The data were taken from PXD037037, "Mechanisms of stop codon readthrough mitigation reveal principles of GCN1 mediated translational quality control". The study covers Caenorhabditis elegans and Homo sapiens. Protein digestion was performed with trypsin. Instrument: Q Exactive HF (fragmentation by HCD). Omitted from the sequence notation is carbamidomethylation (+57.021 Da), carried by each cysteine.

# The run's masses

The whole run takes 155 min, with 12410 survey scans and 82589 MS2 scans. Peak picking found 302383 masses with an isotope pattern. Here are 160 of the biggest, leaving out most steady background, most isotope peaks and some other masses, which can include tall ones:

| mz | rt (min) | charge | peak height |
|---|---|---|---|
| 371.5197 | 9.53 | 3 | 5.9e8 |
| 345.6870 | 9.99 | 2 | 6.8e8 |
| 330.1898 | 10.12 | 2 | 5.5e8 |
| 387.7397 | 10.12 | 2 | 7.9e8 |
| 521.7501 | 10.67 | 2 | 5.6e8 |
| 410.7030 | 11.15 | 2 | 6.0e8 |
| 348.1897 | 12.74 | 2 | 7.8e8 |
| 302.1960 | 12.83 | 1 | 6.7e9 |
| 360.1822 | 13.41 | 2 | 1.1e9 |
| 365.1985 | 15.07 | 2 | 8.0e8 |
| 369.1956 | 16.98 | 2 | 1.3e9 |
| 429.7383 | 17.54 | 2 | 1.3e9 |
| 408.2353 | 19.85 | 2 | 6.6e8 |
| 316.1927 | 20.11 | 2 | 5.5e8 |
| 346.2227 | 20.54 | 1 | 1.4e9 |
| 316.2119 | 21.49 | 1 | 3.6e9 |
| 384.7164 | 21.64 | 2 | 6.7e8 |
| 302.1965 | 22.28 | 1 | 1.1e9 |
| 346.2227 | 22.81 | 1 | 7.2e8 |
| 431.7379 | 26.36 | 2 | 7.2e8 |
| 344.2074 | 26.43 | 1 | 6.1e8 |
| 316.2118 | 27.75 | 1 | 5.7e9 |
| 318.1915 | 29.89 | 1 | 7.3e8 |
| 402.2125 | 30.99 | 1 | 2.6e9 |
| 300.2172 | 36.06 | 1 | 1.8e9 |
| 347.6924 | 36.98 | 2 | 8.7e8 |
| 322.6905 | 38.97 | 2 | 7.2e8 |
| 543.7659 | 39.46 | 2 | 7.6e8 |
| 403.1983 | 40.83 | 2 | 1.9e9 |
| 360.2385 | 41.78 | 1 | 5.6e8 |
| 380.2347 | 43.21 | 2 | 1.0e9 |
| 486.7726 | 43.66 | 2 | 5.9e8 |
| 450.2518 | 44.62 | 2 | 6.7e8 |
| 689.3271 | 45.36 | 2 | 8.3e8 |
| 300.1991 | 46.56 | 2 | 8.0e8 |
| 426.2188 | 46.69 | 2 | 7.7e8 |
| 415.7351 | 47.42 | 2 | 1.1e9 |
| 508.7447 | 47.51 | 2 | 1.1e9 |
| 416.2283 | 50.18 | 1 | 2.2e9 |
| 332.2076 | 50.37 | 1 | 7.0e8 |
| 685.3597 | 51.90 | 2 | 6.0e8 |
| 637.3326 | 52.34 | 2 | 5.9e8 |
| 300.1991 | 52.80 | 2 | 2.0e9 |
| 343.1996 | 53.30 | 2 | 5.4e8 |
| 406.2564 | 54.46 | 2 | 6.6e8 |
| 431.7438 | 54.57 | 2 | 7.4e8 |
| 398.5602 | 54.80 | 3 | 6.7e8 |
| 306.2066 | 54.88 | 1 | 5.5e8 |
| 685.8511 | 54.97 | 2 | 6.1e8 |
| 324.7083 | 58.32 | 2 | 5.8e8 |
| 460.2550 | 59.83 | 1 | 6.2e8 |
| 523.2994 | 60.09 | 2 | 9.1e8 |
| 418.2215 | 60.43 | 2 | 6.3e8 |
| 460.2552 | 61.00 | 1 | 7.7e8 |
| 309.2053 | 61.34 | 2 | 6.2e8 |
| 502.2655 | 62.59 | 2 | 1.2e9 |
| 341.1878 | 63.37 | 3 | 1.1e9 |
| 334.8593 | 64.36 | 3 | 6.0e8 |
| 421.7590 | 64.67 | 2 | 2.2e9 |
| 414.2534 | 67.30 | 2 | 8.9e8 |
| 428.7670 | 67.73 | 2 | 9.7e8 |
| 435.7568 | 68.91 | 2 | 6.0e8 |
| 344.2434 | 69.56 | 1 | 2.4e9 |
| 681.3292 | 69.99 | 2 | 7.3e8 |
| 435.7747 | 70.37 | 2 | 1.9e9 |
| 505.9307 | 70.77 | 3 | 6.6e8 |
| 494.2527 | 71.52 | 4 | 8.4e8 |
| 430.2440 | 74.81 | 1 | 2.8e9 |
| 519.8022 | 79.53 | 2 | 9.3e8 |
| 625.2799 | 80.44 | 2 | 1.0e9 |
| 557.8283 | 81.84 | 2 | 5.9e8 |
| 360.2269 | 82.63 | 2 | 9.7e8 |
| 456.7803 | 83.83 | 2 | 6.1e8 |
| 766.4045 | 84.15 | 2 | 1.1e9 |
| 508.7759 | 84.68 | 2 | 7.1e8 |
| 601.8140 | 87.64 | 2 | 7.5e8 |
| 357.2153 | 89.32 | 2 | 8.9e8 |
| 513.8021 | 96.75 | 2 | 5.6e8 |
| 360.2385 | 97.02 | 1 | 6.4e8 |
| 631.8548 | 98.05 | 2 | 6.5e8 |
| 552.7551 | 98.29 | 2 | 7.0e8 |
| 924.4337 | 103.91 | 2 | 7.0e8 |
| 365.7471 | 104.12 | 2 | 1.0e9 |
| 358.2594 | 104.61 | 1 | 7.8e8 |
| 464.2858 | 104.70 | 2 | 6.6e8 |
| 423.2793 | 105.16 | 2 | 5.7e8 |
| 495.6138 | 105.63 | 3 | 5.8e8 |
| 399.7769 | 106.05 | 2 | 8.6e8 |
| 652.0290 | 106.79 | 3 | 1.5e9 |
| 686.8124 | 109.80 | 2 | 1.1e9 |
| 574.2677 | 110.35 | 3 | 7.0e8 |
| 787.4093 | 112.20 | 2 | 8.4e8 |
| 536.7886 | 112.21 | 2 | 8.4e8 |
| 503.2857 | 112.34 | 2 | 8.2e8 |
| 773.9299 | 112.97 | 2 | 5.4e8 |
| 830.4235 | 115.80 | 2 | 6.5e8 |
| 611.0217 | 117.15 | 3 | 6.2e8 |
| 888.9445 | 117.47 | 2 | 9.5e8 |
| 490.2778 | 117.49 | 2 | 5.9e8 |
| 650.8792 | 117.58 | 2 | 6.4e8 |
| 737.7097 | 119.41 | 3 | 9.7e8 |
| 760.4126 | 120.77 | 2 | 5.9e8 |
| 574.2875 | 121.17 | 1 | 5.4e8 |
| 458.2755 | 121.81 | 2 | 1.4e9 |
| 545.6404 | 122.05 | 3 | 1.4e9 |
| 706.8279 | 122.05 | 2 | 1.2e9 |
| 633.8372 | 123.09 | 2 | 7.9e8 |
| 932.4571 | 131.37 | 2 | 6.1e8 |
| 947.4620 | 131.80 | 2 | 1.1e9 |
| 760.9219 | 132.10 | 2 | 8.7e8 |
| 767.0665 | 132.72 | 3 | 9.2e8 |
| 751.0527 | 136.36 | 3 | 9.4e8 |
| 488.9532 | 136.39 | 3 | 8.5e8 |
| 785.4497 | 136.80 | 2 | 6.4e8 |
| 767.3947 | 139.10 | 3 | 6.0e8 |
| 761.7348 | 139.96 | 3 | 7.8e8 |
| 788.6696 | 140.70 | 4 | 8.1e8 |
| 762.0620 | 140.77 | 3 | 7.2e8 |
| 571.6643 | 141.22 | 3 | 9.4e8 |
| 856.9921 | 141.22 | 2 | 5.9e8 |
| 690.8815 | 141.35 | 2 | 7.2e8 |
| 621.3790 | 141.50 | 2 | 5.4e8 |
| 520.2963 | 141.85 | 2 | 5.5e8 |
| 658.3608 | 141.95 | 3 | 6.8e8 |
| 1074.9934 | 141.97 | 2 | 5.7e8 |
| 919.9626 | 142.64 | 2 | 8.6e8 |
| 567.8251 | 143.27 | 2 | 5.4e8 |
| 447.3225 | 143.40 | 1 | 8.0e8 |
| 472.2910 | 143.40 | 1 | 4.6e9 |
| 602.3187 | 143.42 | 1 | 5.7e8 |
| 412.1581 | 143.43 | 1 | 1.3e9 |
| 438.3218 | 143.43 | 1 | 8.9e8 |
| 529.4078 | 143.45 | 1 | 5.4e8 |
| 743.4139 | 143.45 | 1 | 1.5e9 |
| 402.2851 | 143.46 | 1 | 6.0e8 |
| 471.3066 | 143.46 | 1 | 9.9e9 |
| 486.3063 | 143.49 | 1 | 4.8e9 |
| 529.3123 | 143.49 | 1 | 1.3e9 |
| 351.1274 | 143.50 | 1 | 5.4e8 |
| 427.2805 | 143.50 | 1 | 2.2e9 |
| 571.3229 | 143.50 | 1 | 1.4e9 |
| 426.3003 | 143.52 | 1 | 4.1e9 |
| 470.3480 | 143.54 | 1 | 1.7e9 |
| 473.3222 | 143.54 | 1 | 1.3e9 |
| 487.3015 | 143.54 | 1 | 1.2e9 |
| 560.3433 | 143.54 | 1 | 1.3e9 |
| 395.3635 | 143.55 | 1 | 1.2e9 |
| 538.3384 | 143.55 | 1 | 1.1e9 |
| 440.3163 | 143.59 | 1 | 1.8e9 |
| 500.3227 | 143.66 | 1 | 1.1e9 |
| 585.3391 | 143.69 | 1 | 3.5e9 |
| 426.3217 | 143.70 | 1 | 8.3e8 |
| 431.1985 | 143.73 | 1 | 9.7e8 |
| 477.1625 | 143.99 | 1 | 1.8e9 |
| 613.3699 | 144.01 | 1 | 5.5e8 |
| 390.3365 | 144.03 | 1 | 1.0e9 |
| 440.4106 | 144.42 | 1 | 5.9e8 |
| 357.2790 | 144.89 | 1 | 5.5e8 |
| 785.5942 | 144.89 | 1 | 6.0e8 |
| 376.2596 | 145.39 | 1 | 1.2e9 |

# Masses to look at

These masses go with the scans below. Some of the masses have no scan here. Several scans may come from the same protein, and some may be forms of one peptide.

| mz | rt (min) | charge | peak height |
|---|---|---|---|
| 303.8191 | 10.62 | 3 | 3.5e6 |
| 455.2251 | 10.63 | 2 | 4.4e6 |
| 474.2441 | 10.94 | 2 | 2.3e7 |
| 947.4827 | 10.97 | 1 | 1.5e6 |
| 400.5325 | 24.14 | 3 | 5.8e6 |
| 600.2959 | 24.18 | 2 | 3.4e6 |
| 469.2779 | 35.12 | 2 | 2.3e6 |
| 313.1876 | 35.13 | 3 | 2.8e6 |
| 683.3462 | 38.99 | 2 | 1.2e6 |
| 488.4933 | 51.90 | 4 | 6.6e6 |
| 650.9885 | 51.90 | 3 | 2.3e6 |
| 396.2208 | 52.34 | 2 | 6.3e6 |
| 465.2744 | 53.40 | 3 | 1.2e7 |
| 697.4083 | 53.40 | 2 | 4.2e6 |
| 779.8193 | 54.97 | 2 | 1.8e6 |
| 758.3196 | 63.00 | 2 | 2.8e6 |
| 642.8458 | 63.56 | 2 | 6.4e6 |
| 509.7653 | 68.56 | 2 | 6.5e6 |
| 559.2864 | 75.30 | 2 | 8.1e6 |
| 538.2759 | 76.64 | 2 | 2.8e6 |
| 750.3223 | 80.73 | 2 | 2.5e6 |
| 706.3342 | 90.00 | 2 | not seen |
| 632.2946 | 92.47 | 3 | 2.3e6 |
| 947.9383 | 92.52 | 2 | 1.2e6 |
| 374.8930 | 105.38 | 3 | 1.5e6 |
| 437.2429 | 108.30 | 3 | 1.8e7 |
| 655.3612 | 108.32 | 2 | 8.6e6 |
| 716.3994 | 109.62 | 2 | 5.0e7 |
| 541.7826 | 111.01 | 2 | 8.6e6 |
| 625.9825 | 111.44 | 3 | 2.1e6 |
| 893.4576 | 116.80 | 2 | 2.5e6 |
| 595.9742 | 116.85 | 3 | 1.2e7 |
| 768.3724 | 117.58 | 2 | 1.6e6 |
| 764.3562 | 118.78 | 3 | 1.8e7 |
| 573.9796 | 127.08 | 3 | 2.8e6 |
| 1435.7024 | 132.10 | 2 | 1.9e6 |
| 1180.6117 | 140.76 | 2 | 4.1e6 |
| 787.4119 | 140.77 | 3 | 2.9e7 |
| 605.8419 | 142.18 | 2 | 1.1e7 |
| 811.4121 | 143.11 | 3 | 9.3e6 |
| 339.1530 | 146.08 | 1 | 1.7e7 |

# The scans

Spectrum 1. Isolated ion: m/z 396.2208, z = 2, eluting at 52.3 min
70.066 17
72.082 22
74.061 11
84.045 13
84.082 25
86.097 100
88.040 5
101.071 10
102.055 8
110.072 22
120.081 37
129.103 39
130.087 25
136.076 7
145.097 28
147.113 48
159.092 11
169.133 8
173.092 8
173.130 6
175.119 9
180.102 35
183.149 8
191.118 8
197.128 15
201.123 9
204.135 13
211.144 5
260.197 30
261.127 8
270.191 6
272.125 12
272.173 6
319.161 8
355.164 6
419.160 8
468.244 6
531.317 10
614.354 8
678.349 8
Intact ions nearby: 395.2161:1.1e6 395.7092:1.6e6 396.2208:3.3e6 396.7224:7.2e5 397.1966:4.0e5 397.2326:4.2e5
Assignments: 72.082 is imm V, 84.082 is imm K-NH3, 86.097 is imm L/I, 88.040 is imm D, 129.103 is y1-H2O, 130.087 is y1-NH3, 147.113 is y1, 197.128 is b2-CH4SO, 260.197 is y2, 261.127 is b2, 272.125 is int(GVD), 419.160 is int(M[Oxidation]GVD), 468.244 is b5-CH4SO, 531.317 is y5, 614.354 is y6-CH4SO, 678.349 is y6
Best hit: LM[Oxidation]GVDIK (95%)

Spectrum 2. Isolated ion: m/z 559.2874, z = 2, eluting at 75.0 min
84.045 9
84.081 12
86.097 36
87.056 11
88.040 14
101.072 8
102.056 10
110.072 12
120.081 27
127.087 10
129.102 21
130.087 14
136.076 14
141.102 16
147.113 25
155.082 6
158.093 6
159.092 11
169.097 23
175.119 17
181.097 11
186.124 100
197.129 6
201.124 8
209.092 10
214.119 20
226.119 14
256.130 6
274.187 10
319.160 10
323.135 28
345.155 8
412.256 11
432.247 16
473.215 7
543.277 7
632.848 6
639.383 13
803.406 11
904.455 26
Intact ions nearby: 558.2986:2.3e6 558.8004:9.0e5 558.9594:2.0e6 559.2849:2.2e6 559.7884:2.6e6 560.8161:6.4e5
Assignments: 84.045 is imm Q-NH3, 84.081 is imm K-NH3, 86.097 is imm L/I, 87.056 is a1, 88.040 is imm D, 101.072 is imm Q, 129.102 is y1-H2O, 130.087 is y1-NH3, 147.113 is y1, 159.092 is imm W, 186.124 is a2, 201.124 is int(VT), 214.119 is b2, 319.160 is y3, 345.155 is int(TGW), 432.247 is y4, 473.215 is int(TGWQ), 543.277 is y5-NH3, 803.406 is y7, 904.455 is y8
Best hit: NVTGWQLGDK (99%)

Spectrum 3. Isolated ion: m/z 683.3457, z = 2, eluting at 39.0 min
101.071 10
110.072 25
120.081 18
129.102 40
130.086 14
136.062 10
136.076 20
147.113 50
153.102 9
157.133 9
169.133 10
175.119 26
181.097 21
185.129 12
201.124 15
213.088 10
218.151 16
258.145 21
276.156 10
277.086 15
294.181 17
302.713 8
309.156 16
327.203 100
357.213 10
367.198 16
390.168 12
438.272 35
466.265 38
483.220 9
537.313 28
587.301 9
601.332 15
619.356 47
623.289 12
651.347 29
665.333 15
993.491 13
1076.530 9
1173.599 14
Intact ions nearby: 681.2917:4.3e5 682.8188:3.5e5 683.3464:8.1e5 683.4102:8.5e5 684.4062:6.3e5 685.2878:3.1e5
Assignments: nothing assigned
Best hit: none found

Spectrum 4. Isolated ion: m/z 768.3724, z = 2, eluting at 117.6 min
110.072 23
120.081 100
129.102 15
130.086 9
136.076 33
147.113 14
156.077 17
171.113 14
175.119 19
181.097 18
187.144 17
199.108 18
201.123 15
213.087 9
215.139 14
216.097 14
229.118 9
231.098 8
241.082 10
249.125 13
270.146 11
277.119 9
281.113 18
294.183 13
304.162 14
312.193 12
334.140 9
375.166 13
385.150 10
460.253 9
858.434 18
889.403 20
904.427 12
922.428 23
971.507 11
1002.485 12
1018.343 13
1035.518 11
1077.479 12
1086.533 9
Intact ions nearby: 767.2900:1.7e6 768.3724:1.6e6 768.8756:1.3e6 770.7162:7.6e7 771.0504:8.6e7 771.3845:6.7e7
Assignments: 120.081 is imm F, 175.119 is y1, 249.125 is a2, 277.119 is b2, 304.162 is y2, 334.140 is b3, 889.403 is y7, 1002.485 is y8
Best hit: EFGSLINQVEDER (99%)

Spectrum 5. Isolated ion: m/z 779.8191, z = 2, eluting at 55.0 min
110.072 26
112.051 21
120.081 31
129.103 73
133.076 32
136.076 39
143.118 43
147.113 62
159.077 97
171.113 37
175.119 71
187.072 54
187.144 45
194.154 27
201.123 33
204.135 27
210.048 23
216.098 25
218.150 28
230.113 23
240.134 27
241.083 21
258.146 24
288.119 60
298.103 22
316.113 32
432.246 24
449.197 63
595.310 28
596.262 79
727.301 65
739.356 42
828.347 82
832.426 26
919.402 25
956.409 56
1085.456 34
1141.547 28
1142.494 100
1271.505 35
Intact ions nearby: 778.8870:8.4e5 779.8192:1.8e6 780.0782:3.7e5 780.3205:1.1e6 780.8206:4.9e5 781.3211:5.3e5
Assignments: 120.081 is imm F, 159.077 is b2, 175.119 is y1, 187.072 is int(GE), 230.113 is int(QT), 288.119 is b3, 298.103 is int(GEE-H2O), 316.113 is int(GEE), 449.197 is y3, 596.262 is y4, 727.301 is y5, 828.347 is y6, 956.409 is y7, 1085.456 is y8, 1271.505 is y10
Best hit: TGEEGEQTMFCNR (99%)

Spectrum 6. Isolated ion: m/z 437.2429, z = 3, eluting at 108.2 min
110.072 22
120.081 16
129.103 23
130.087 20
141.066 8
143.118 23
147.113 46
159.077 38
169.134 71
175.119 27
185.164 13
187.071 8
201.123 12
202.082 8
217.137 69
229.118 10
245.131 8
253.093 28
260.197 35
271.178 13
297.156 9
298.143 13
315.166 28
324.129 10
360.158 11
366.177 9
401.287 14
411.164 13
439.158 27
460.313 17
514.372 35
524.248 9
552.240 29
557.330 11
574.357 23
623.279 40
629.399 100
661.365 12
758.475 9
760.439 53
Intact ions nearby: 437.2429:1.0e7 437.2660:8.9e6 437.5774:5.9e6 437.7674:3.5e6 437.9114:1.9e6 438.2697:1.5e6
Assignments: 110.072 is imm H, 129.103 is y1-H2O, 130.087 is y1-NH3, 147.113 is y1, 159.077 is a2, 187.071 is b2, 260.197 is y2, 297.156 is int(INS-H2O), 315.166 is int(INS), 324.129 is int(ADH), 366.177 is int(DHL), 411.164 is a4, 439.158 is b4, 460.313 is y4, 524.248 is a5, 552.240 is b5, 557.330 is y5-NH3, 574.357 is y5, 623.279 is b6, 758.475 is y7
Best hit: DADHLAINSLIK (99%)

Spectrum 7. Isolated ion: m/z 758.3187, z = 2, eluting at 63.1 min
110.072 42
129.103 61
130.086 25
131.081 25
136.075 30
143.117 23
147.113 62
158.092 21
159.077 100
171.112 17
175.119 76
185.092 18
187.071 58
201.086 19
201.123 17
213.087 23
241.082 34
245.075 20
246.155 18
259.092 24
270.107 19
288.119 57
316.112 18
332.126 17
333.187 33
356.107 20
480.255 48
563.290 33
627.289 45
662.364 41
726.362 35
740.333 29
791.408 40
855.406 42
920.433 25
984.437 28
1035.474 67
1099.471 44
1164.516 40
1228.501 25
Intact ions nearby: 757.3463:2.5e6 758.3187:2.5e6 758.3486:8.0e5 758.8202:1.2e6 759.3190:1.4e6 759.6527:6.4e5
Assignments: 131.081 is a2, 158.092 is y1-NH3, 159.077 is b2, 175.119 is y1, 187.071 is int(GE), 241.082 is int(EE-H2O), 245.075 is int(ED), 246.155 is y2, 259.092 is int(EE), 270.107 is b3-H2O, 288.119 is b3, 316.112 is int(GEE), 333.187 is y3, 480.255 is y4, 563.290 is y5-CH4SO, 627.289 is y5, 662.364 is y6-CH4SO, 726.362 is y6, 791.408 is y7-CH4SO, 855.406 is y7, 984.437 is y8, 1035.474 is y9-CH4SO, 1099.471 is y9, 1164.516 is y10-CH4SO, 1228.501 is y10
Best hit: TGEEDEEVM[Oxidation]FSAR (99%)

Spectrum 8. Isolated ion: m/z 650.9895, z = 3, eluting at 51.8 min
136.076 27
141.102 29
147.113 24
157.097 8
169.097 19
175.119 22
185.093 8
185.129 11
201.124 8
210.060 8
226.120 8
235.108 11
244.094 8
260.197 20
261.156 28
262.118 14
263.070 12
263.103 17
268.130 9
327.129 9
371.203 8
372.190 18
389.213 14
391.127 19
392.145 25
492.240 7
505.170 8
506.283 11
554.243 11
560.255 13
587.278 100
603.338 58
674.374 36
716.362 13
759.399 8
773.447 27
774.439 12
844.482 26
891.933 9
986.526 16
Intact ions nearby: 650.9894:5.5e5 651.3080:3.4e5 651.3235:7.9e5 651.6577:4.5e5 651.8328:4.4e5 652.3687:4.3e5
Assignments: 136.076 is imm Y, 141.102 is a2, 169.097 is b2, 175.119 is y1, 506.283 is y4, 554.243 is b10²⁺, 603.338 is y5, 674.374 is y6, 716.362 is y13²⁺, 773.447 is y7, 844.482 is y8, 891.933 is y16²⁺
Best hit: APSTYYGETHAVAPPPHR (90%)

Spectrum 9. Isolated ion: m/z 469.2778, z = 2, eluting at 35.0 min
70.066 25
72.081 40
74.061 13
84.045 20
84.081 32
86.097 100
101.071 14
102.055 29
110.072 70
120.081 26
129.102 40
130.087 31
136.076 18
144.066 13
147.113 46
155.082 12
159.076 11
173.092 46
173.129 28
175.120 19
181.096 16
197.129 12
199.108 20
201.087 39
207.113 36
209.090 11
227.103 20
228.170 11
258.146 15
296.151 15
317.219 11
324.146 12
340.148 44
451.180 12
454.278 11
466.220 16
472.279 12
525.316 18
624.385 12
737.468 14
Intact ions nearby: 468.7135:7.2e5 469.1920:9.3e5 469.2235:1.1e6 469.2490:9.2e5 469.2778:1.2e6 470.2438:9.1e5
Assignments: 72.081 is imm V, 84.045 is imm E-H2O, 84.081 is imm K-NH3, 86.097 is imm L/I, 102.055 is imm E, 110.072 is imm H, 129.102 is y1-H2O, 130.087 is y1-NH3, 147.113 is y1, 173.092 is a2, 201.087 is b2, 317.219 is y3, 454.278 is y4, 525.316 is y5, 624.385 is y6, 737.468 is y7
Best hit: AELVAHGIK (99%)

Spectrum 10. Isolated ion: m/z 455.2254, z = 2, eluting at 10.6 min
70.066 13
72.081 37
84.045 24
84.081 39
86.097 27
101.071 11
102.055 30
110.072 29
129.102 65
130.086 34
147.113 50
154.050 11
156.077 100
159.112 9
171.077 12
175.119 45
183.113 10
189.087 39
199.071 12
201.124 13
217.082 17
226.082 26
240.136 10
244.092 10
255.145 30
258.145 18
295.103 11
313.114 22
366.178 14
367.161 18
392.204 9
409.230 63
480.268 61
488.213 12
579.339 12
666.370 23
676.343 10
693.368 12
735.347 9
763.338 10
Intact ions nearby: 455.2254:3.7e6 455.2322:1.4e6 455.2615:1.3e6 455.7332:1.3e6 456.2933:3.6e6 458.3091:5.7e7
Assignments: 84.045 is imm E-H2O, 84.081 is imm K-NH3, 101.071 is imm Q, 102.055 is imm E, 129.102 is y1-H2O, 130.086 is y1-NH3, 147.113 is y1, 189.087 is a2, 199.071 is b2-H2O, 217.082 is b2, 258.145 is y2-NH3, 488.213 is b4, 676.343 is y5-NH3, 693.368 is y5, 735.347 is a6, 763.338 is b6
Best hit: SEDRFQK (90%)

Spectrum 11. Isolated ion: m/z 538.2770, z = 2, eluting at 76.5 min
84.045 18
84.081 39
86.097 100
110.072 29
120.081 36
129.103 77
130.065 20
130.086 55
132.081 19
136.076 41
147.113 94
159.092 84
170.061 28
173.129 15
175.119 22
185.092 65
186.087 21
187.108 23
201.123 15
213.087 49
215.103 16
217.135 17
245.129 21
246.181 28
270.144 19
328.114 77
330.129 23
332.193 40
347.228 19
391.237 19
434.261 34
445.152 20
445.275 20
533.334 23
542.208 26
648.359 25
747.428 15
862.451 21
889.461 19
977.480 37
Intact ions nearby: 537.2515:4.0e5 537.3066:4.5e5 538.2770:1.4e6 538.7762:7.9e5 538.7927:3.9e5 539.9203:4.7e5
Assignments: 84.045 is imm E-H2O, 84.081 is imm K-NH3, 86.097 is imm L/I, 129.103 is y1-H2O, 130.086 is y1-NH3, 147.113 is y1, 159.092 is imm W, 332.193 is y3, 445.275 is y4, 889.461 is y8
Best hit: WSDEIIGQK (99%)

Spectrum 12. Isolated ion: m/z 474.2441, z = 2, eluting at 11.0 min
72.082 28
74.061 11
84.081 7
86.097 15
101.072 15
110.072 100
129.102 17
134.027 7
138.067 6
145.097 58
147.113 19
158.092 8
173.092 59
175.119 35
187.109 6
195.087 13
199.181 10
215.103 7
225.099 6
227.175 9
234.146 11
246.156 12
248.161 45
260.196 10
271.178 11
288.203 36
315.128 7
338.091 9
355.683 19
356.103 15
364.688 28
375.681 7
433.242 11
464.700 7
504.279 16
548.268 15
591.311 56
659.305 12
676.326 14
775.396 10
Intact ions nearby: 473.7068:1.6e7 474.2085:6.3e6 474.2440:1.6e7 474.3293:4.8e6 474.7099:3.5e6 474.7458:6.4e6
Assignments: 72.082 is imm V, 74.061 is a1, 84.081 is imm K-NH3, 101.072 is imm Q, 129.102 is y1-H2O, 145.097 is a2, 147.113 is y1, 173.092 is b2, 234.146 is y2, 315.128 is int(QDA), 433.242 is y4, 548.268 is y5, 659.305 is y6-NH3, 676.326 is y6, 775.396 is y7
Best hit: TAVQDAQSK (99%)

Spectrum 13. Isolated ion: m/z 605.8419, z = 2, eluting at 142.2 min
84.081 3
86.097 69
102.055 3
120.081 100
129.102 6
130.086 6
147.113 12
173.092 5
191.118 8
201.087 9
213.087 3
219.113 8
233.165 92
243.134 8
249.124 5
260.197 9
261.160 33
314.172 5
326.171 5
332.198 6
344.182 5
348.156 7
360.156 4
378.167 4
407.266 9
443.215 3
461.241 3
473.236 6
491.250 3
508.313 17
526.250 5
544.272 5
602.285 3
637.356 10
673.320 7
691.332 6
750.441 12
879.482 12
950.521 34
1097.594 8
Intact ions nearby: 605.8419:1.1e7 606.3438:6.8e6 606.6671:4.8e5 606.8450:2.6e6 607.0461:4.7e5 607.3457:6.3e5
Assignments: 84.081 is imm K-NH3, 86.097 is imm L/I, 102.055 is imm E, 120.081 is imm F, 129.102 is y1-H2O, 130.086 is y1-NH3, 147.113 is y1, 173.092 is int(AE-CO), 191.118 is int(FA-CO), 201.087 is int(AE), 219.113 is int(FA), 233.165 is a2, 243.134 is int(EL), 249.124 is int(TF), 260.197 is y2, 261.160 is b2, 314.172 is int(AEL), 326.171 is int(LET-H2O), 332.198 is b3, 344.182 is int(LET), 348.156 is int(FAE), 360.156 is int(ETF-H2O), 378.167 is int(ETF), 407.266 is y3, 443.215 is int(AELE), 461.241 is b4, 491.250 is int(LETF), 508.313 is y4, 637.356 is y5, 750.441 is y6, 879.482 is y7, 950.521 is y8, 1097.594 is y9
Best hit: LFAELETFIK (99%)

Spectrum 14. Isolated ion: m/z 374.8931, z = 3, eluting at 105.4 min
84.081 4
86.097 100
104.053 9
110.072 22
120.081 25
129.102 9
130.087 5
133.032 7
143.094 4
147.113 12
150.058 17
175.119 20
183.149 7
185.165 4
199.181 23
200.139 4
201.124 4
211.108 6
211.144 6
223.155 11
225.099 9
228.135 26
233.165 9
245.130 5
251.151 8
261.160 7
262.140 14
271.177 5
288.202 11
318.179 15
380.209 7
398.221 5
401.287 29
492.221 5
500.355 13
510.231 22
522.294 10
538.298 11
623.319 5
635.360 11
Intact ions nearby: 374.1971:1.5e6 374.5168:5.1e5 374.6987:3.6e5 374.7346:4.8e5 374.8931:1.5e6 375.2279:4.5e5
Assignments: 86.097 is imm L/I, 110.072 is imm H, 175.119 is y1, 225.099 is b2, 271.177 is y2-NH3, 288.202 is y2, 401.287 is y3, 492.221 is b5-H2O, 500.355 is y4, 510.231 is b5, 623.319 is b6
Best hit: HSGIDIVLIR (99%)

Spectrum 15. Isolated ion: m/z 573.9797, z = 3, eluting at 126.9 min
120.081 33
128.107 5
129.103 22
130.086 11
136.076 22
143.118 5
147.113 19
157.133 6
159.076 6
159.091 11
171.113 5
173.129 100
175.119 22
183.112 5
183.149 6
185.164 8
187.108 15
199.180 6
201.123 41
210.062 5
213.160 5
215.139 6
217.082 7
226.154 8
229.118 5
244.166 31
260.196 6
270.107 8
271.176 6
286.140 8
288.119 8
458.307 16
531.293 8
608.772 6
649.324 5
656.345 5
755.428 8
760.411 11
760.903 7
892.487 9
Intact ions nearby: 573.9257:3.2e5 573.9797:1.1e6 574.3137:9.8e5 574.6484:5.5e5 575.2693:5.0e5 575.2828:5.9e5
Assignments: 120.081 is imm F, 129.103 is y1-H2O, 130.086 is y1-NH3, 147.113 is y1, 159.076 is int(AS), 173.129 is a2, 183.112 is b2-H2O, 185.164 is int(VL-CO), 201.123 is b2, 213.160 is int(VL), 217.082 is int(SE), 226.154 is y2-H2O, 229.118 is int(EV), 244.166 is y2, 270.107 is int(ASE-H2O), 288.119 is int(ASE), 656.345 is y5, 755.428 is y6, 760.411 is y13²⁺, 892.487 is y7
Best hit: SLASEVLQHVQFHPK (90%)

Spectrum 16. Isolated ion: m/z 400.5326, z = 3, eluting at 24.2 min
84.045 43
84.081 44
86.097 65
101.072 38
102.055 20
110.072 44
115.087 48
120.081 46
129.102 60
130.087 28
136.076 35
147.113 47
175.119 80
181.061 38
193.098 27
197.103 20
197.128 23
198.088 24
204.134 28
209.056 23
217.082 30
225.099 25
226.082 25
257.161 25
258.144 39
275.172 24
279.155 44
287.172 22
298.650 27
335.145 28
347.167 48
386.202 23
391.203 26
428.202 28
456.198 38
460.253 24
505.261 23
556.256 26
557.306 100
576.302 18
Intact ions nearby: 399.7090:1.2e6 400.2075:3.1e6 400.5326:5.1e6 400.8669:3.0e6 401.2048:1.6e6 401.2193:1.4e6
Assignments: 84.045 is imm E-H2O, 84.081 is imm K-NH3, 101.072 is imm Q, 102.055 is imm E, 110.072 is imm H, 120.081 is imm F, 129.102 is y1-H2O, 130.087 is y1-NH3, 147.113 is y1, 257.161 is y2-H2O, 258.144 is y2-NH3, 275.172 is y2, 386.202 is y3-H2O, 428.202 is a5, 456.198 is b5, 505.261 is y4, 576.302 is y5
Best hit: GGGHFPAATEQK (90%)

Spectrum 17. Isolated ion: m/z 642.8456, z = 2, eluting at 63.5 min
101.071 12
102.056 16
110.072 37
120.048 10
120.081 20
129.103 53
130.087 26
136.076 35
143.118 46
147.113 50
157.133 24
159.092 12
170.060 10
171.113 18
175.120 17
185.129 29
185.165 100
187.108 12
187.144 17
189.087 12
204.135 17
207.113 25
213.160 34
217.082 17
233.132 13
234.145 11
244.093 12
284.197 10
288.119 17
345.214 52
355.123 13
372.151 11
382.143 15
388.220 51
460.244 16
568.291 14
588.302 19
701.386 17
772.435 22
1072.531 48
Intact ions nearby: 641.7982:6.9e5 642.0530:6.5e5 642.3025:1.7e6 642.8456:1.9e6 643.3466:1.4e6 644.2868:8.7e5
Assignments: 101.071 is imm Q, 102.056 is imm E, 129.103 is y1-H2O, 130.087 is y1-NH3, 147.113 is y1, 185.165 is a2, 213.160 is b2, 345.214 is y3, 372.151 is int(GNEA), 460.244 is y4, 588.302 is y5, 701.386 is y6, 772.435 is y7, 1072.531 is y10
Best hit: VLGNEAIQDPTK (99%)

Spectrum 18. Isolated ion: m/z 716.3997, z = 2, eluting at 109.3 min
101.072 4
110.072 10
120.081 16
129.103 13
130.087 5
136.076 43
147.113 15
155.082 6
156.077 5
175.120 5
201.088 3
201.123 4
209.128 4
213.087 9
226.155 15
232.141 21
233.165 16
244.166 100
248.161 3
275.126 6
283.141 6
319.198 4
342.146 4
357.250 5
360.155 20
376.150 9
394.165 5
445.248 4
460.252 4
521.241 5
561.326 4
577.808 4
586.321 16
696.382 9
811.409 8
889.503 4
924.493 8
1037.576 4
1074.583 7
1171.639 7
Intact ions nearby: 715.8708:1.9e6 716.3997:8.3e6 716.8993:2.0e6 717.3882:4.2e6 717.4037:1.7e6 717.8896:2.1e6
Assignments: 101.072 is imm Q, 120.081 is imm F, 129.103 is y1-H2O, 130.087 is y1-NH3, 147.113 is y1, 233.165 is a2, 248.161 is y2, 283.141 is int(PGQ), 319.198 is y3, 445.248 is y8²⁺, 561.326 is y5, 577.808 is y11-NH3²⁺, 586.321 is y11²⁺, 889.503 is y8, 1074.583 is y10, 1171.639 is y11
Best hit: FIPGQNTILEATK (99%)

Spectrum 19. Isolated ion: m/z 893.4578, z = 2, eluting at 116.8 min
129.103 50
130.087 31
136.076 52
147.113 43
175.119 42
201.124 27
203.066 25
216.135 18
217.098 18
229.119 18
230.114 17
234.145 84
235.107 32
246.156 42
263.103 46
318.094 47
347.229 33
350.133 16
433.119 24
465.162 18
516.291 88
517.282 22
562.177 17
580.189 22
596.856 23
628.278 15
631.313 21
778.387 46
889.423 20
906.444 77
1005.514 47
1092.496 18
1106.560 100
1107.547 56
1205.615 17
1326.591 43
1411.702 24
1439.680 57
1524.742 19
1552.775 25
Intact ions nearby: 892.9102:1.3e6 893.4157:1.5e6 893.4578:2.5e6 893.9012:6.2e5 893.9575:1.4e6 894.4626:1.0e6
Assignments: 129.103 is y1-H2O, 130.087 is y1-NH3, 136.076 is imm Y, 147.113 is y1, 203.066 is b2, 216.135 is y2-H2O, 234.145 is y2, 347.229 is y3, 350.133 is b3, 596.856 is y10²⁺, 628.278 is b10²⁺, 1092.496 is b9, 1326.591 is b11, 1439.680 is b12, 1552.775 is b13
Best hit: SDFEDIRTQYALLSK (98%)
Another precursor seems to contribute: FDSDDVTVQFDGVNAR, 2+, precursor 892.91. Ions: 175.119 is y1, 246.156 is y2, 263.103 is b2, 465.162 is b4, 516.291 is y5, 580.189 is b5, 631.313 is y6, 778.387 is y7, 906.444 is y8, 1005.514 is y9, 1106.560 is y10

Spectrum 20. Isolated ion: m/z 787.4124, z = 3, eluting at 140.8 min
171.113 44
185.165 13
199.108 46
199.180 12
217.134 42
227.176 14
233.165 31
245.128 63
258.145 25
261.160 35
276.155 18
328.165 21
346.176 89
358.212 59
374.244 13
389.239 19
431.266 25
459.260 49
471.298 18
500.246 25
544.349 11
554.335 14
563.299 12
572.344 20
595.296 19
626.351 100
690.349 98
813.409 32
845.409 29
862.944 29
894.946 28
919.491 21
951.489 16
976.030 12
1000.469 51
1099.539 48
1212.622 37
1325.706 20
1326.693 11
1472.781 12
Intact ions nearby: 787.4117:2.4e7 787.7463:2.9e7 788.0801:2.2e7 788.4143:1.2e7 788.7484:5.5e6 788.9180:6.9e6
Assignments: 171.113 is a2, 199.108 is b2, 199.180 is int(LL-CO), 217.134 is int(PF-CO), 227.176 is int(LL), 233.165 is int(FL-CO), 245.128 is int(PF), 258.145 is y2-H2O, 261.160 is int(FL), 276.155 is y2, 328.165 is b3-H2O, 346.176 is b3, 358.212 is int(PFL), 374.244 is int(FLL), 389.239 is y3, 431.266 is a4, 459.260 is b4, 471.298 is int(PFLL), 500.246 is int(DLRD), 544.349 is a5, 554.335 is b5-H2O, 563.299 is y10-CH4SO²⁺, 572.344 is b5, 595.296 is y10²⁺, 626.351 is y6-CH4SO, 690.349 is y6, 813.409 is y15-CH4SO²⁺, 845.409 is y15²⁺, 862.944 is y16-CH4SO²⁺, 894.946 is y16²⁺, 919.491 is y17-CH4SO²⁺, 951.489 is y17²⁺
Best hit: TPFLLVGTQVDLRDDPGM[Oxidation]LEK (90%)

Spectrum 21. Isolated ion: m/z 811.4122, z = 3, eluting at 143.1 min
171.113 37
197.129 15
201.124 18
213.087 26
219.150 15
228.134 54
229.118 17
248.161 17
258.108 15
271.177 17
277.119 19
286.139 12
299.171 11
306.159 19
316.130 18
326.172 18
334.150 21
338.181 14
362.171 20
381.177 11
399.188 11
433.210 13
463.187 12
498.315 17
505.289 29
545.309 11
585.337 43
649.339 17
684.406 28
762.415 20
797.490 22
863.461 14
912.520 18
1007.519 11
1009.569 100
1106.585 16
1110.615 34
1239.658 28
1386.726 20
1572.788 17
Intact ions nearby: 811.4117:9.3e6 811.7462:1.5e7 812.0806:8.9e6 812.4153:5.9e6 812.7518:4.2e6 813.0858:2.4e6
Assignments: 171.113 is b2, 201.124 is int(DI-CO), 213.087 is int(PD), 228.134 is b3, 229.118 is int(DI), 248.161 is y2, 258.108 is int(GAE), 271.177 is a4, 277.119 is int(FE), 286.139 is int(VDA), 299.171 is b4, 316.130 is int(EW), 326.172 is int(PDI), 338.181 is int(SHI), 362.171 is int(FVD), 433.210 is int(FVDA), 505.289 is y9²⁺, 585.337 is y5, 684.406 is y6, 797.490 is y7, 912.520 is y8, 1009.569 is y9, 1110.615 is y10, 1239.658 is y11, 1386.726 is y12, 1572.788 is y14
Best hit: GLGAEWFVDAFETPDIVSHITK (99%)

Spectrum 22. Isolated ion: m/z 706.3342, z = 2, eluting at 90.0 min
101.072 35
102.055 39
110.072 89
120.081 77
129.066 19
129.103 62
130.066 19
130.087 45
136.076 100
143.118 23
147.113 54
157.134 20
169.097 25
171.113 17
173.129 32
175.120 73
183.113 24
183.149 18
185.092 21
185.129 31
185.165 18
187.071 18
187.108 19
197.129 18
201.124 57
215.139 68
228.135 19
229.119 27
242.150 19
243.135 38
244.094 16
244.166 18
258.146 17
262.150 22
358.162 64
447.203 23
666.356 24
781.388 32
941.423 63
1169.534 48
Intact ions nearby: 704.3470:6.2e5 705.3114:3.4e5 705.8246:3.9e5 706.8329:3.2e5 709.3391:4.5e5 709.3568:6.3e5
Assignments: 101.072 is imm Q, 102.055 is imm E, 136.076 is imm Y, 175.120 is y1, 215.139 is a2, 243.135 is b2, 262.150 is y2, 358.162 is b3, 666.356 is y5, 781.388 is y6, 941.423 is y7, 1169.534 is y9
Best hit: LEDICDQYLSR (99%)

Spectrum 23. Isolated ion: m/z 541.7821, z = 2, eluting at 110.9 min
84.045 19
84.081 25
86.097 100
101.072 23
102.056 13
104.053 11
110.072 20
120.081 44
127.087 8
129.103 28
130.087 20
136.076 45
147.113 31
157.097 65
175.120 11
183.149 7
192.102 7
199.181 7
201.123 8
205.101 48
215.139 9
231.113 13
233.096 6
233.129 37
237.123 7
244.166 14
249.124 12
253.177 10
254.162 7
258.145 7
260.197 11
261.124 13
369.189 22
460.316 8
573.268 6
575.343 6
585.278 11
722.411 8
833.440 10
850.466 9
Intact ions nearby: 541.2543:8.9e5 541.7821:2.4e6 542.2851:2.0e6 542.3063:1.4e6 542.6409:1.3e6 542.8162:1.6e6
Assignments: 84.045 is imm Q-NH3, 84.081 is imm K-NH3, 86.097 is imm L/I, 101.072 is imm Q, 104.053 is imm M, 120.081 is imm F, 129.103 is y1-H2O, 130.087 is y1-NH3, 147.113 is y1, 201.123 is int(SL), 205.101 is a2, 233.096 is b2, 260.197 is y2, 460.316 is y4, 575.343 is y5, 722.411 is y6, 833.440 is y7-NH3, 850.466 is y7
Best hit: TMQFDSLIK (99%)

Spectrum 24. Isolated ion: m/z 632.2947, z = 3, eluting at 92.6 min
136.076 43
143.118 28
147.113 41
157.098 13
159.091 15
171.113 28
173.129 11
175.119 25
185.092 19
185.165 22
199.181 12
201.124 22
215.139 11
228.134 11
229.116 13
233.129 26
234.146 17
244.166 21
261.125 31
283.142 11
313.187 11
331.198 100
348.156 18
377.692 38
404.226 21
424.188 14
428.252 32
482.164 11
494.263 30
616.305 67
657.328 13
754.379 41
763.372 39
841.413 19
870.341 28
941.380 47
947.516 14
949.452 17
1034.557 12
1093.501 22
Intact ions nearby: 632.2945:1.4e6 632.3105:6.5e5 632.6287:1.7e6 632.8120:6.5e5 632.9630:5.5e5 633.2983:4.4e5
Assignments: 136.076 is imm Y, 147.113 is y1, 157.098 is y3-H2O²⁺, 173.129 is int(SL-CO), 185.092 is int(SP), 201.124 is int(SL), 233.129 is int(PY-CO), 234.146 is y2, 261.125 is int(PY), 313.187 is y3-H2O, 331.198 is y3, 348.156 is int(SPY), 377.692 is y6²⁺, 424.188 is int(PYY), 494.263 is y4, 657.328 is y5, 754.379 is y6, 841.413 is y7, 870.341 is b9, 941.380 is b10
Best hit: GSLMHGDGDALSPYYPSK (99%)
Another precursor seems to contribute: VAGSWFPDTQR, 2+, precursor 632.31. Ions: 171.113 is b2, 175.119 is y1, 228.134 is b3, 404.226 is y3, 616.305 is y5, 763.372 is y6, 949.452 is y7

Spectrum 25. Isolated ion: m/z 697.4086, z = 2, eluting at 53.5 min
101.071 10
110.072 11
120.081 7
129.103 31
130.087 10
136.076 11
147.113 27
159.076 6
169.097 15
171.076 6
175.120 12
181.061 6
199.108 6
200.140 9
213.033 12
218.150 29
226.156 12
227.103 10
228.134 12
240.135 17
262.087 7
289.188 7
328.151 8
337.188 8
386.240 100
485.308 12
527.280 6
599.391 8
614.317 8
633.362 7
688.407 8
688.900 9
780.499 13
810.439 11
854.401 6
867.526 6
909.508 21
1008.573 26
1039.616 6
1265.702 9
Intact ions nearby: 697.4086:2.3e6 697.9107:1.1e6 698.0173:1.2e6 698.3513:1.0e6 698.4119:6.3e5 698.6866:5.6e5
Assignments: 129.103 is y1-H2O, 130.087 is y1-NH3, 147.113 is y1, 159.076 is int(AS), 169.097 is int(PA), 199.108 is int(PE-CO), 200.140 is y2-H2O, 218.150 is y2, 226.156 is b2, 227.103 is int(PE), 240.135 is int(PAA), 289.188 is y3, 328.151 is int(PET), 337.188 is b3-H2O, 386.240 is y4, 485.308 is y5, 527.280 is b5, 614.317 is b6, 633.362 is y13²⁺, 688.407 is parent-H2O²⁺, 688.900 is parent-NH3²⁺, 780.499 is y8, 810.439 is b8, 867.526 is y9, 909.508 is b9, 1008.573 is b10, 1039.616 is y11, 1265.702 is y13
Best hit: KPETASPVVVPAAK (99%)

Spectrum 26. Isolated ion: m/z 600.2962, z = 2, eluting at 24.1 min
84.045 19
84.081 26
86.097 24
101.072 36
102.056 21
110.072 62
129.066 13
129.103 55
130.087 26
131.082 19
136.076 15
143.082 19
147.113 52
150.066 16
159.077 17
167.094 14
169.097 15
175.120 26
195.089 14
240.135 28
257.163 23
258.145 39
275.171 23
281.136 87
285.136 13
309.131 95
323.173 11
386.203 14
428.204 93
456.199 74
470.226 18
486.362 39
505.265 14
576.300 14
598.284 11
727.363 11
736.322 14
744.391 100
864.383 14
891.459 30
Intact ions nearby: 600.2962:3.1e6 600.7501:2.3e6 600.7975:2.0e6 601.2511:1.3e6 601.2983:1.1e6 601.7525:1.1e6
Same neutral mass as scan 16, in a different charge state and at about the same time. Shared peaks include that scan's b5, y1, y2, y4 and y5.
Assignments: 84.045 is imm E-H2O, 84.081 is imm K-NH3, 101.072 is imm Q, 102.056 is imm E, 110.072 is imm H, 129.103 is y1-H2O, 130.087 is y1-NH3, 143.082 is int(AA), 147.113 is y1, 167.094 is int(GH-CO), 169.097 is int(PA), 195.089 is int(GH), 240.135 is int(PAA), 257.163 is y2-H2O, 258.145 is y2-NH3, 275.171 is y2, 281.136 is a4, 285.136 is int(HF), 309.131 is b4, 386.203 is y3-H2O, 428.204 is a5, 456.199 is b5, 470.226 is int(PAATE), 505.265 is y4, 576.300 is y5, 598.284 is int(PAATEQ), 727.363 is y7-NH3, 744.391 is y7, 891.459 is y8
Best hit: GGGHFPAATEQK (99%)

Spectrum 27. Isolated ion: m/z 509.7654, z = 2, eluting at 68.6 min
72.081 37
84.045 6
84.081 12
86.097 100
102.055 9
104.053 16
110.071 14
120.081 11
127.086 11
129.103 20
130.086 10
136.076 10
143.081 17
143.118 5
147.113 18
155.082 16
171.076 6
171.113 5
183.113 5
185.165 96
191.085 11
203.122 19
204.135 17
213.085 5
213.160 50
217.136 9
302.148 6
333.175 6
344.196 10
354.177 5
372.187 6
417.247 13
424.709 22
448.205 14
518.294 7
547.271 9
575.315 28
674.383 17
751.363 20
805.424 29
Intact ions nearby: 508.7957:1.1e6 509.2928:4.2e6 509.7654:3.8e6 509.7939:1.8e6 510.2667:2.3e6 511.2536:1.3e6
Assignments: 72.081 is imm V, 84.045 is imm E-H2O, 84.081 is imm K-NH3, 86.097 is imm L/I, 102.055 is imm E, 120.081 is imm F, 129.103 is y1-H2O, 130.086 is y1-NH3, 143.118 is a2, 147.113 is y1, 171.113 is b2, 302.148 is int(PGF), 333.175 is y3, 424.709 is y8²⁺, 448.205 is y4, 547.271 is y5, 751.363 is y7
Best hit: LGPGFVN[Deamidated]GEK (99%)

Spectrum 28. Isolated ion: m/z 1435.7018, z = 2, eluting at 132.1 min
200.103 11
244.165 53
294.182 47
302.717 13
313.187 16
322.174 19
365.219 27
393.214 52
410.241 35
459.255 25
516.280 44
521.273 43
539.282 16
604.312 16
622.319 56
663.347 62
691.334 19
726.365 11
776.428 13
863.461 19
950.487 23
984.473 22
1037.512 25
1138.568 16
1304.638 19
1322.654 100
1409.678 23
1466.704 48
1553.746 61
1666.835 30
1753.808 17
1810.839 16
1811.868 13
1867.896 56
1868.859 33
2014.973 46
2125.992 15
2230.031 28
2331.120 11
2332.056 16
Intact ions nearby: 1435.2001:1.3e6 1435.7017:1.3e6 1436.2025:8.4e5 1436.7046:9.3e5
Assignments: 200.103 is int(AQ), 244.165 is y2, 313.187 is int(LAQ), 322.174 is b3-H2O, 393.214 is b4-H2O, 410.241 is int(PLAQ), 459.255 is y5, 516.280 is y6, 521.273 is b5-H2O, 539.282 is b5, 622.319 is b6-H2O, 663.347 is y7, 776.428 is y8, 863.461 is y9, 950.487 is y10, 984.473 is b9-H2O, 1037.512 is y11, 1138.568 is y12, 1304.638 is y14-H2O, 1322.654 is y14, 1409.678 is y15, 1466.704 is y16, 1553.746 is y17, 1666.835 is y18, 1867.896 is y21, 2014.973 is y22, 2125.992 is y23-NH3, 2230.031 is y24, 2331.120 is y25
Best hit: EPLAQTSQFGGSLSGSPSTSSSIFGGGTPK with an M+1 precursor (99%)

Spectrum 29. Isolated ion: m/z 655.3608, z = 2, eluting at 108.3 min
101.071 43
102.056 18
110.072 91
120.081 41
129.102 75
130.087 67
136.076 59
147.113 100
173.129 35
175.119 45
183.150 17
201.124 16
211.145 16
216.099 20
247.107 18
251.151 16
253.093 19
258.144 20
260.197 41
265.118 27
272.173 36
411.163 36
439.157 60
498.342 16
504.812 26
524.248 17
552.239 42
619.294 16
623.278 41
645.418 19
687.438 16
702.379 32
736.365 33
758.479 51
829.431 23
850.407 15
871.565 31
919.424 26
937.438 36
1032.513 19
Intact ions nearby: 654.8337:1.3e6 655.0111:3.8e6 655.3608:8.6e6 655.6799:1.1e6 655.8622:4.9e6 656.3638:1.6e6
The same neutral mass as scan 6, at another charge and at about the same time. Shared peaks include that scan's b4, b5, b6, y1, y2 and y7.
Assignments: 110.072 is imm H, 129.102 is y1-H2O, 130.087 is y1-NH3, 147.113 is y1, 173.129 is int(SL-CO), 201.124 is int(SL), 251.151 is int(HL), 253.093 is int(DH), 260.197 is y2, 411.163 is a4, 439.157 is b4, 504.812 is y9²⁺, 524.248 is a5, 552.239 is b5, 623.278 is b6, 687.438 is y6, 736.365 is b7, 758.479 is y7, 850.407 is b8, 871.565 is y8, 919.424 is b9-H2O, 937.438 is b9, 1032.513 is b10-H2O
Best hit: DADHLAINSLIK (99%)

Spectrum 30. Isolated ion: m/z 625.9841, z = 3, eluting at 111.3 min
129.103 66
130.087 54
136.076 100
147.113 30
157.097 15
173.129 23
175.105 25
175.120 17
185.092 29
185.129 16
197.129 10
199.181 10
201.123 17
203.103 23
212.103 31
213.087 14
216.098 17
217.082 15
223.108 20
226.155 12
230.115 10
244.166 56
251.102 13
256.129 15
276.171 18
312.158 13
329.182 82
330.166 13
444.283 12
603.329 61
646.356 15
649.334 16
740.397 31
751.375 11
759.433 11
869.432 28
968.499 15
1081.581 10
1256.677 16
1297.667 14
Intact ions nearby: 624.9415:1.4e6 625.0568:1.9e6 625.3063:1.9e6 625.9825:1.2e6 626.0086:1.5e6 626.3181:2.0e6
Assignments: 136.076 is imm Y, 175.120 is y1, 223.108 is a2, 251.102 is b2, 312.158 is int(SEL-H2O), 329.182 is int(QTV), 330.166 is int(SEL), 603.329 is y5, 649.334 is y11²⁺, 740.397 is y6, 869.432 is y7, 968.499 is y8, 1081.581 is y9, 1297.667 is y11
Best hit: YSQTVSELVEHPISMR (99%)

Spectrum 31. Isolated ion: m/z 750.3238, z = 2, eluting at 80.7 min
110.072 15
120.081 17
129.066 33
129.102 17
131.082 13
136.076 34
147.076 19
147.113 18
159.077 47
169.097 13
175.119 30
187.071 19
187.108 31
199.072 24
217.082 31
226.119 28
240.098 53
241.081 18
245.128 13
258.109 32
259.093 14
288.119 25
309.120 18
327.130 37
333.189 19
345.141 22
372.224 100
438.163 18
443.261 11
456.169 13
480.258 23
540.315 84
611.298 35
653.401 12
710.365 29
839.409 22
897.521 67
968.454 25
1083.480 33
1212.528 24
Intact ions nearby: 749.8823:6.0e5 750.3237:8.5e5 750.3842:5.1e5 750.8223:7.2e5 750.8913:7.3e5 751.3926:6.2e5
Compared with scan 7, this peptide measures about 15.99 Da lighter. Recurring here: that scan's b2, b3, y1, y3 and y4. Shifted by that mass: that scan's y5 to 611.298, y6 to 710.365, y7 to 839.409, y8 to 968.454, y9 to 1083.480.
Assignments: 120.081 is imm F, 131.082 is a2, 159.077 is b2, 175.119 is y1, 288.119 is b3, 333.189 is y3, 480.258 is y4, 611.298 is y5, 710.365 is y6, 839.409 is y7, 968.454 is y8, 1083.480 is y9, 1212.528 is y10
Best hit: TGEEDEEVMFSAR (99%)
Another precursor seems to contribute: EQSEQPFLPAPQK, 2+, precursor 749.88. Ions: 147.113 is y1, 258.109 is b2, 345.141 is b3, 372.224 is y3, 443.261 is y4, 540.315 is y5, 653.401 is y6, 897.521 is y8

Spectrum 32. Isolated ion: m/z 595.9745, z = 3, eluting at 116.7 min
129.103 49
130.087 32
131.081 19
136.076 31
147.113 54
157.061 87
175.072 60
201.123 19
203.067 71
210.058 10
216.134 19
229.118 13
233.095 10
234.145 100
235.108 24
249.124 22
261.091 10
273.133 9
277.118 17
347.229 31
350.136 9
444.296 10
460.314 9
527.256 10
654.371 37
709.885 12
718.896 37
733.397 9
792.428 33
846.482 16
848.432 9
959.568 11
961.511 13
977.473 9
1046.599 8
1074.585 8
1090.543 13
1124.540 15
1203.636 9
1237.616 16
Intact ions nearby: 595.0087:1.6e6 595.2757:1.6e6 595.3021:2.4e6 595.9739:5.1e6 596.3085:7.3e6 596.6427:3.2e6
Same neutral mass as scan 19, at another charge and at about the same time. The peaks in common include scan 19's b2, b3, y1, y2 and y3.
Assignments: 129.103 is y1-H2O, 130.087 is y1-NH3, 136.076 is imm Y, 147.113 is y1, 175.072 is a2, 201.123 is int(LS), 203.067 is b2, 216.134 is y2-H2O, 229.118 is int(DI), 234.145 is y2, 235.108 is int(YA), 249.124 is int(FE-CO), 277.118 is int(FE), 347.229 is y3, 350.136 is b3, 460.314 is y4, 654.371 is y11²⁺, 709.885 is y12-H2O²⁺, 718.896 is y12²⁺, 792.428 is y13²⁺
Best hit: SDFEDIRTQYALLSK (99%)

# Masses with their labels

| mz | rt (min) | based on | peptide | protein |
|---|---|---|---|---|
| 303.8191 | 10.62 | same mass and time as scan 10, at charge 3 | SEDRFQK | npp-9 |
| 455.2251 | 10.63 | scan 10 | SEDRFQK | npp-9 |
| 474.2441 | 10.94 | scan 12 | TAVQDAQSK | npp-9 |
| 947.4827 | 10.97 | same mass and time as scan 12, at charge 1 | TAVQDAQSK | npp-9 |
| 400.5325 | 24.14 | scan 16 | GGGHFPAATEQK | ctsa-4.2 |
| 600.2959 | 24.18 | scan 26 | GGGHFPAATEQK | ctsa-4.2 |
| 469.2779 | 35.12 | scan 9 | AELVAHGIK | 30S ribosomal protein S15 (A0A0K3AVS5) |
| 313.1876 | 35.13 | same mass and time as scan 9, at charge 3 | AELVAHGIK | 30S ribosomal protein S15 (A0A0K3AVS5) |
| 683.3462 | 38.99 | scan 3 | unknown | - |
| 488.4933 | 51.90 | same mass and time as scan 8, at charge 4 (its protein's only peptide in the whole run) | APSTYYGETHAVAPPPHR | C18D11.1 (rests on one peptide) |
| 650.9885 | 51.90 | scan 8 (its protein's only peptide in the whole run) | APSTYYGETHAVAPPPHR | C18D11.1 (rests on one peptide) |
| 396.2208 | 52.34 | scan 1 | LM[Oxidation]GVDIK | gcp-2.1 |
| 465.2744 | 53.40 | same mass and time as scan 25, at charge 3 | KPETASPVVVPAAK | npp-9 |
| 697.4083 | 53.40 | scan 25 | KPETASPVVVPAAK | npp-9 |
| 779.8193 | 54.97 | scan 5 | TGEEGEQTMFCNR | npp-9 |
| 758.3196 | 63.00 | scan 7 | TGEEDEEVM[Oxidation]FSAR | npp-9 |
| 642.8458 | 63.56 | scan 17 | VLGNEAIQDPTK | prp-3 |
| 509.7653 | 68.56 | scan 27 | LGPGFVN[Deamidated]GEK | gcp-2.1 |
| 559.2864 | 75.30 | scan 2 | NVTGWQLGDK | adh-1 |
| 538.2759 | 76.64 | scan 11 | WSDEIIGQK | prp-3 |
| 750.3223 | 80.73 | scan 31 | TGEEDEEVMFSAR | npp-9 |
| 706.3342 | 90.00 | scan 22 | LEDICDQYLSR | prp-3 |
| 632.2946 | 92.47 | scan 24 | GSLMHGDGDALSPYYPSK | gcp-2.1 |
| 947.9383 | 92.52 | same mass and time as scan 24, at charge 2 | GSLMHGDGDALSPYYPSK | gcp-2.1 |
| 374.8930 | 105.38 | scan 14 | HSGIDIVLIR | idhg-2 |
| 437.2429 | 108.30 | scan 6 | DADHLAINSLIK | otub-1 |
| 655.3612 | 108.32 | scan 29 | DADHLAINSLIK | otub-1 |
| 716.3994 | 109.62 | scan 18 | FIPGQNTILEATK | WD repeat-containing protein 74 (O45757) |
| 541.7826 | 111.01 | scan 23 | TMQFDSLIK | npp-9 |
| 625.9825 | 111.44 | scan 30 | YSQTVSELVEHPISMR | prp-3 |
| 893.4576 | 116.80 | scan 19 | SDFEDIRTQYALLSK | gcp-2.1 |
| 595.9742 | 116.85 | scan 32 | SDFEDIRTQYALLSK | gcp-2.1 |
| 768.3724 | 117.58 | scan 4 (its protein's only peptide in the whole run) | EFGSLINQVEDER | Rho GTPase-activating protein 26 (H2KZV6) (rests on one peptide) |
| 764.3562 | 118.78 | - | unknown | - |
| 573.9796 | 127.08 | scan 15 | SLASEVLQHVQFHPK | sec-6 |
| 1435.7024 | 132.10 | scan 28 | EPLAQTSQFGGSLSGSPSTSSSIFGGGTPK with an M+1 precursor | npp-9 |
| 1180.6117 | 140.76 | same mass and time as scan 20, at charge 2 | TPFLLVGTQVDLRDDPGM[Oxidation]LEK | cdc-42 |
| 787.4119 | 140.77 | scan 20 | TPFLLVGTQVDLRDDPGM[Oxidation]LEK | cdc-42 |
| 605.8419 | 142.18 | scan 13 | LFAELETFIK | 30S ribosomal protein S15 (A0A0K3AVS5) |
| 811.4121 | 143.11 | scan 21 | GLGAEWFVDAFETPDIVSHITK | adh-1 |
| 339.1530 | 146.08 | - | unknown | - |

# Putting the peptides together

- Scans 1, 19, 24, 27 and 32: 4 peptides of Glutamate carboxypeptidase 2 homolog (gcp-2.1, P91406). These scans cover residues 198-204, 266-283, 342-351 and 634-648 of its 770 residues.
- Scans 2 and 21: 2 peptides of Alcohol dehydrogenase 1 (adh-1, Q17334). These scans cover residues 81-90 and 214-235 of its 349 residues.
- Scans 5, 7, 10, 12, 23, 25, 28 and 31: 7 peptides of Nuclear Pore complex Protein (npp-9, Q86G90). These scans cover residues 23-31, 54-60, 225-238, 269-281, 524-553, 764-776 and 875-883 of its 884 residues.
- Scans 9 and 13: 2 peptides of 30S ribosomal protein S15 (CELE_M02H5.8, A0A0K3AVS5). These scans cover residues 53-62 and 81-89 of its 90 residues.
- Scans 11, 17, 22 and 30: 4 peptides of U4/U6 small nuclear ribonucleoprotein Prp3 (prp-3, Q21486). These scans cover residues 4-14, 346-361, 420-431 and 540-548 of its 621 residues.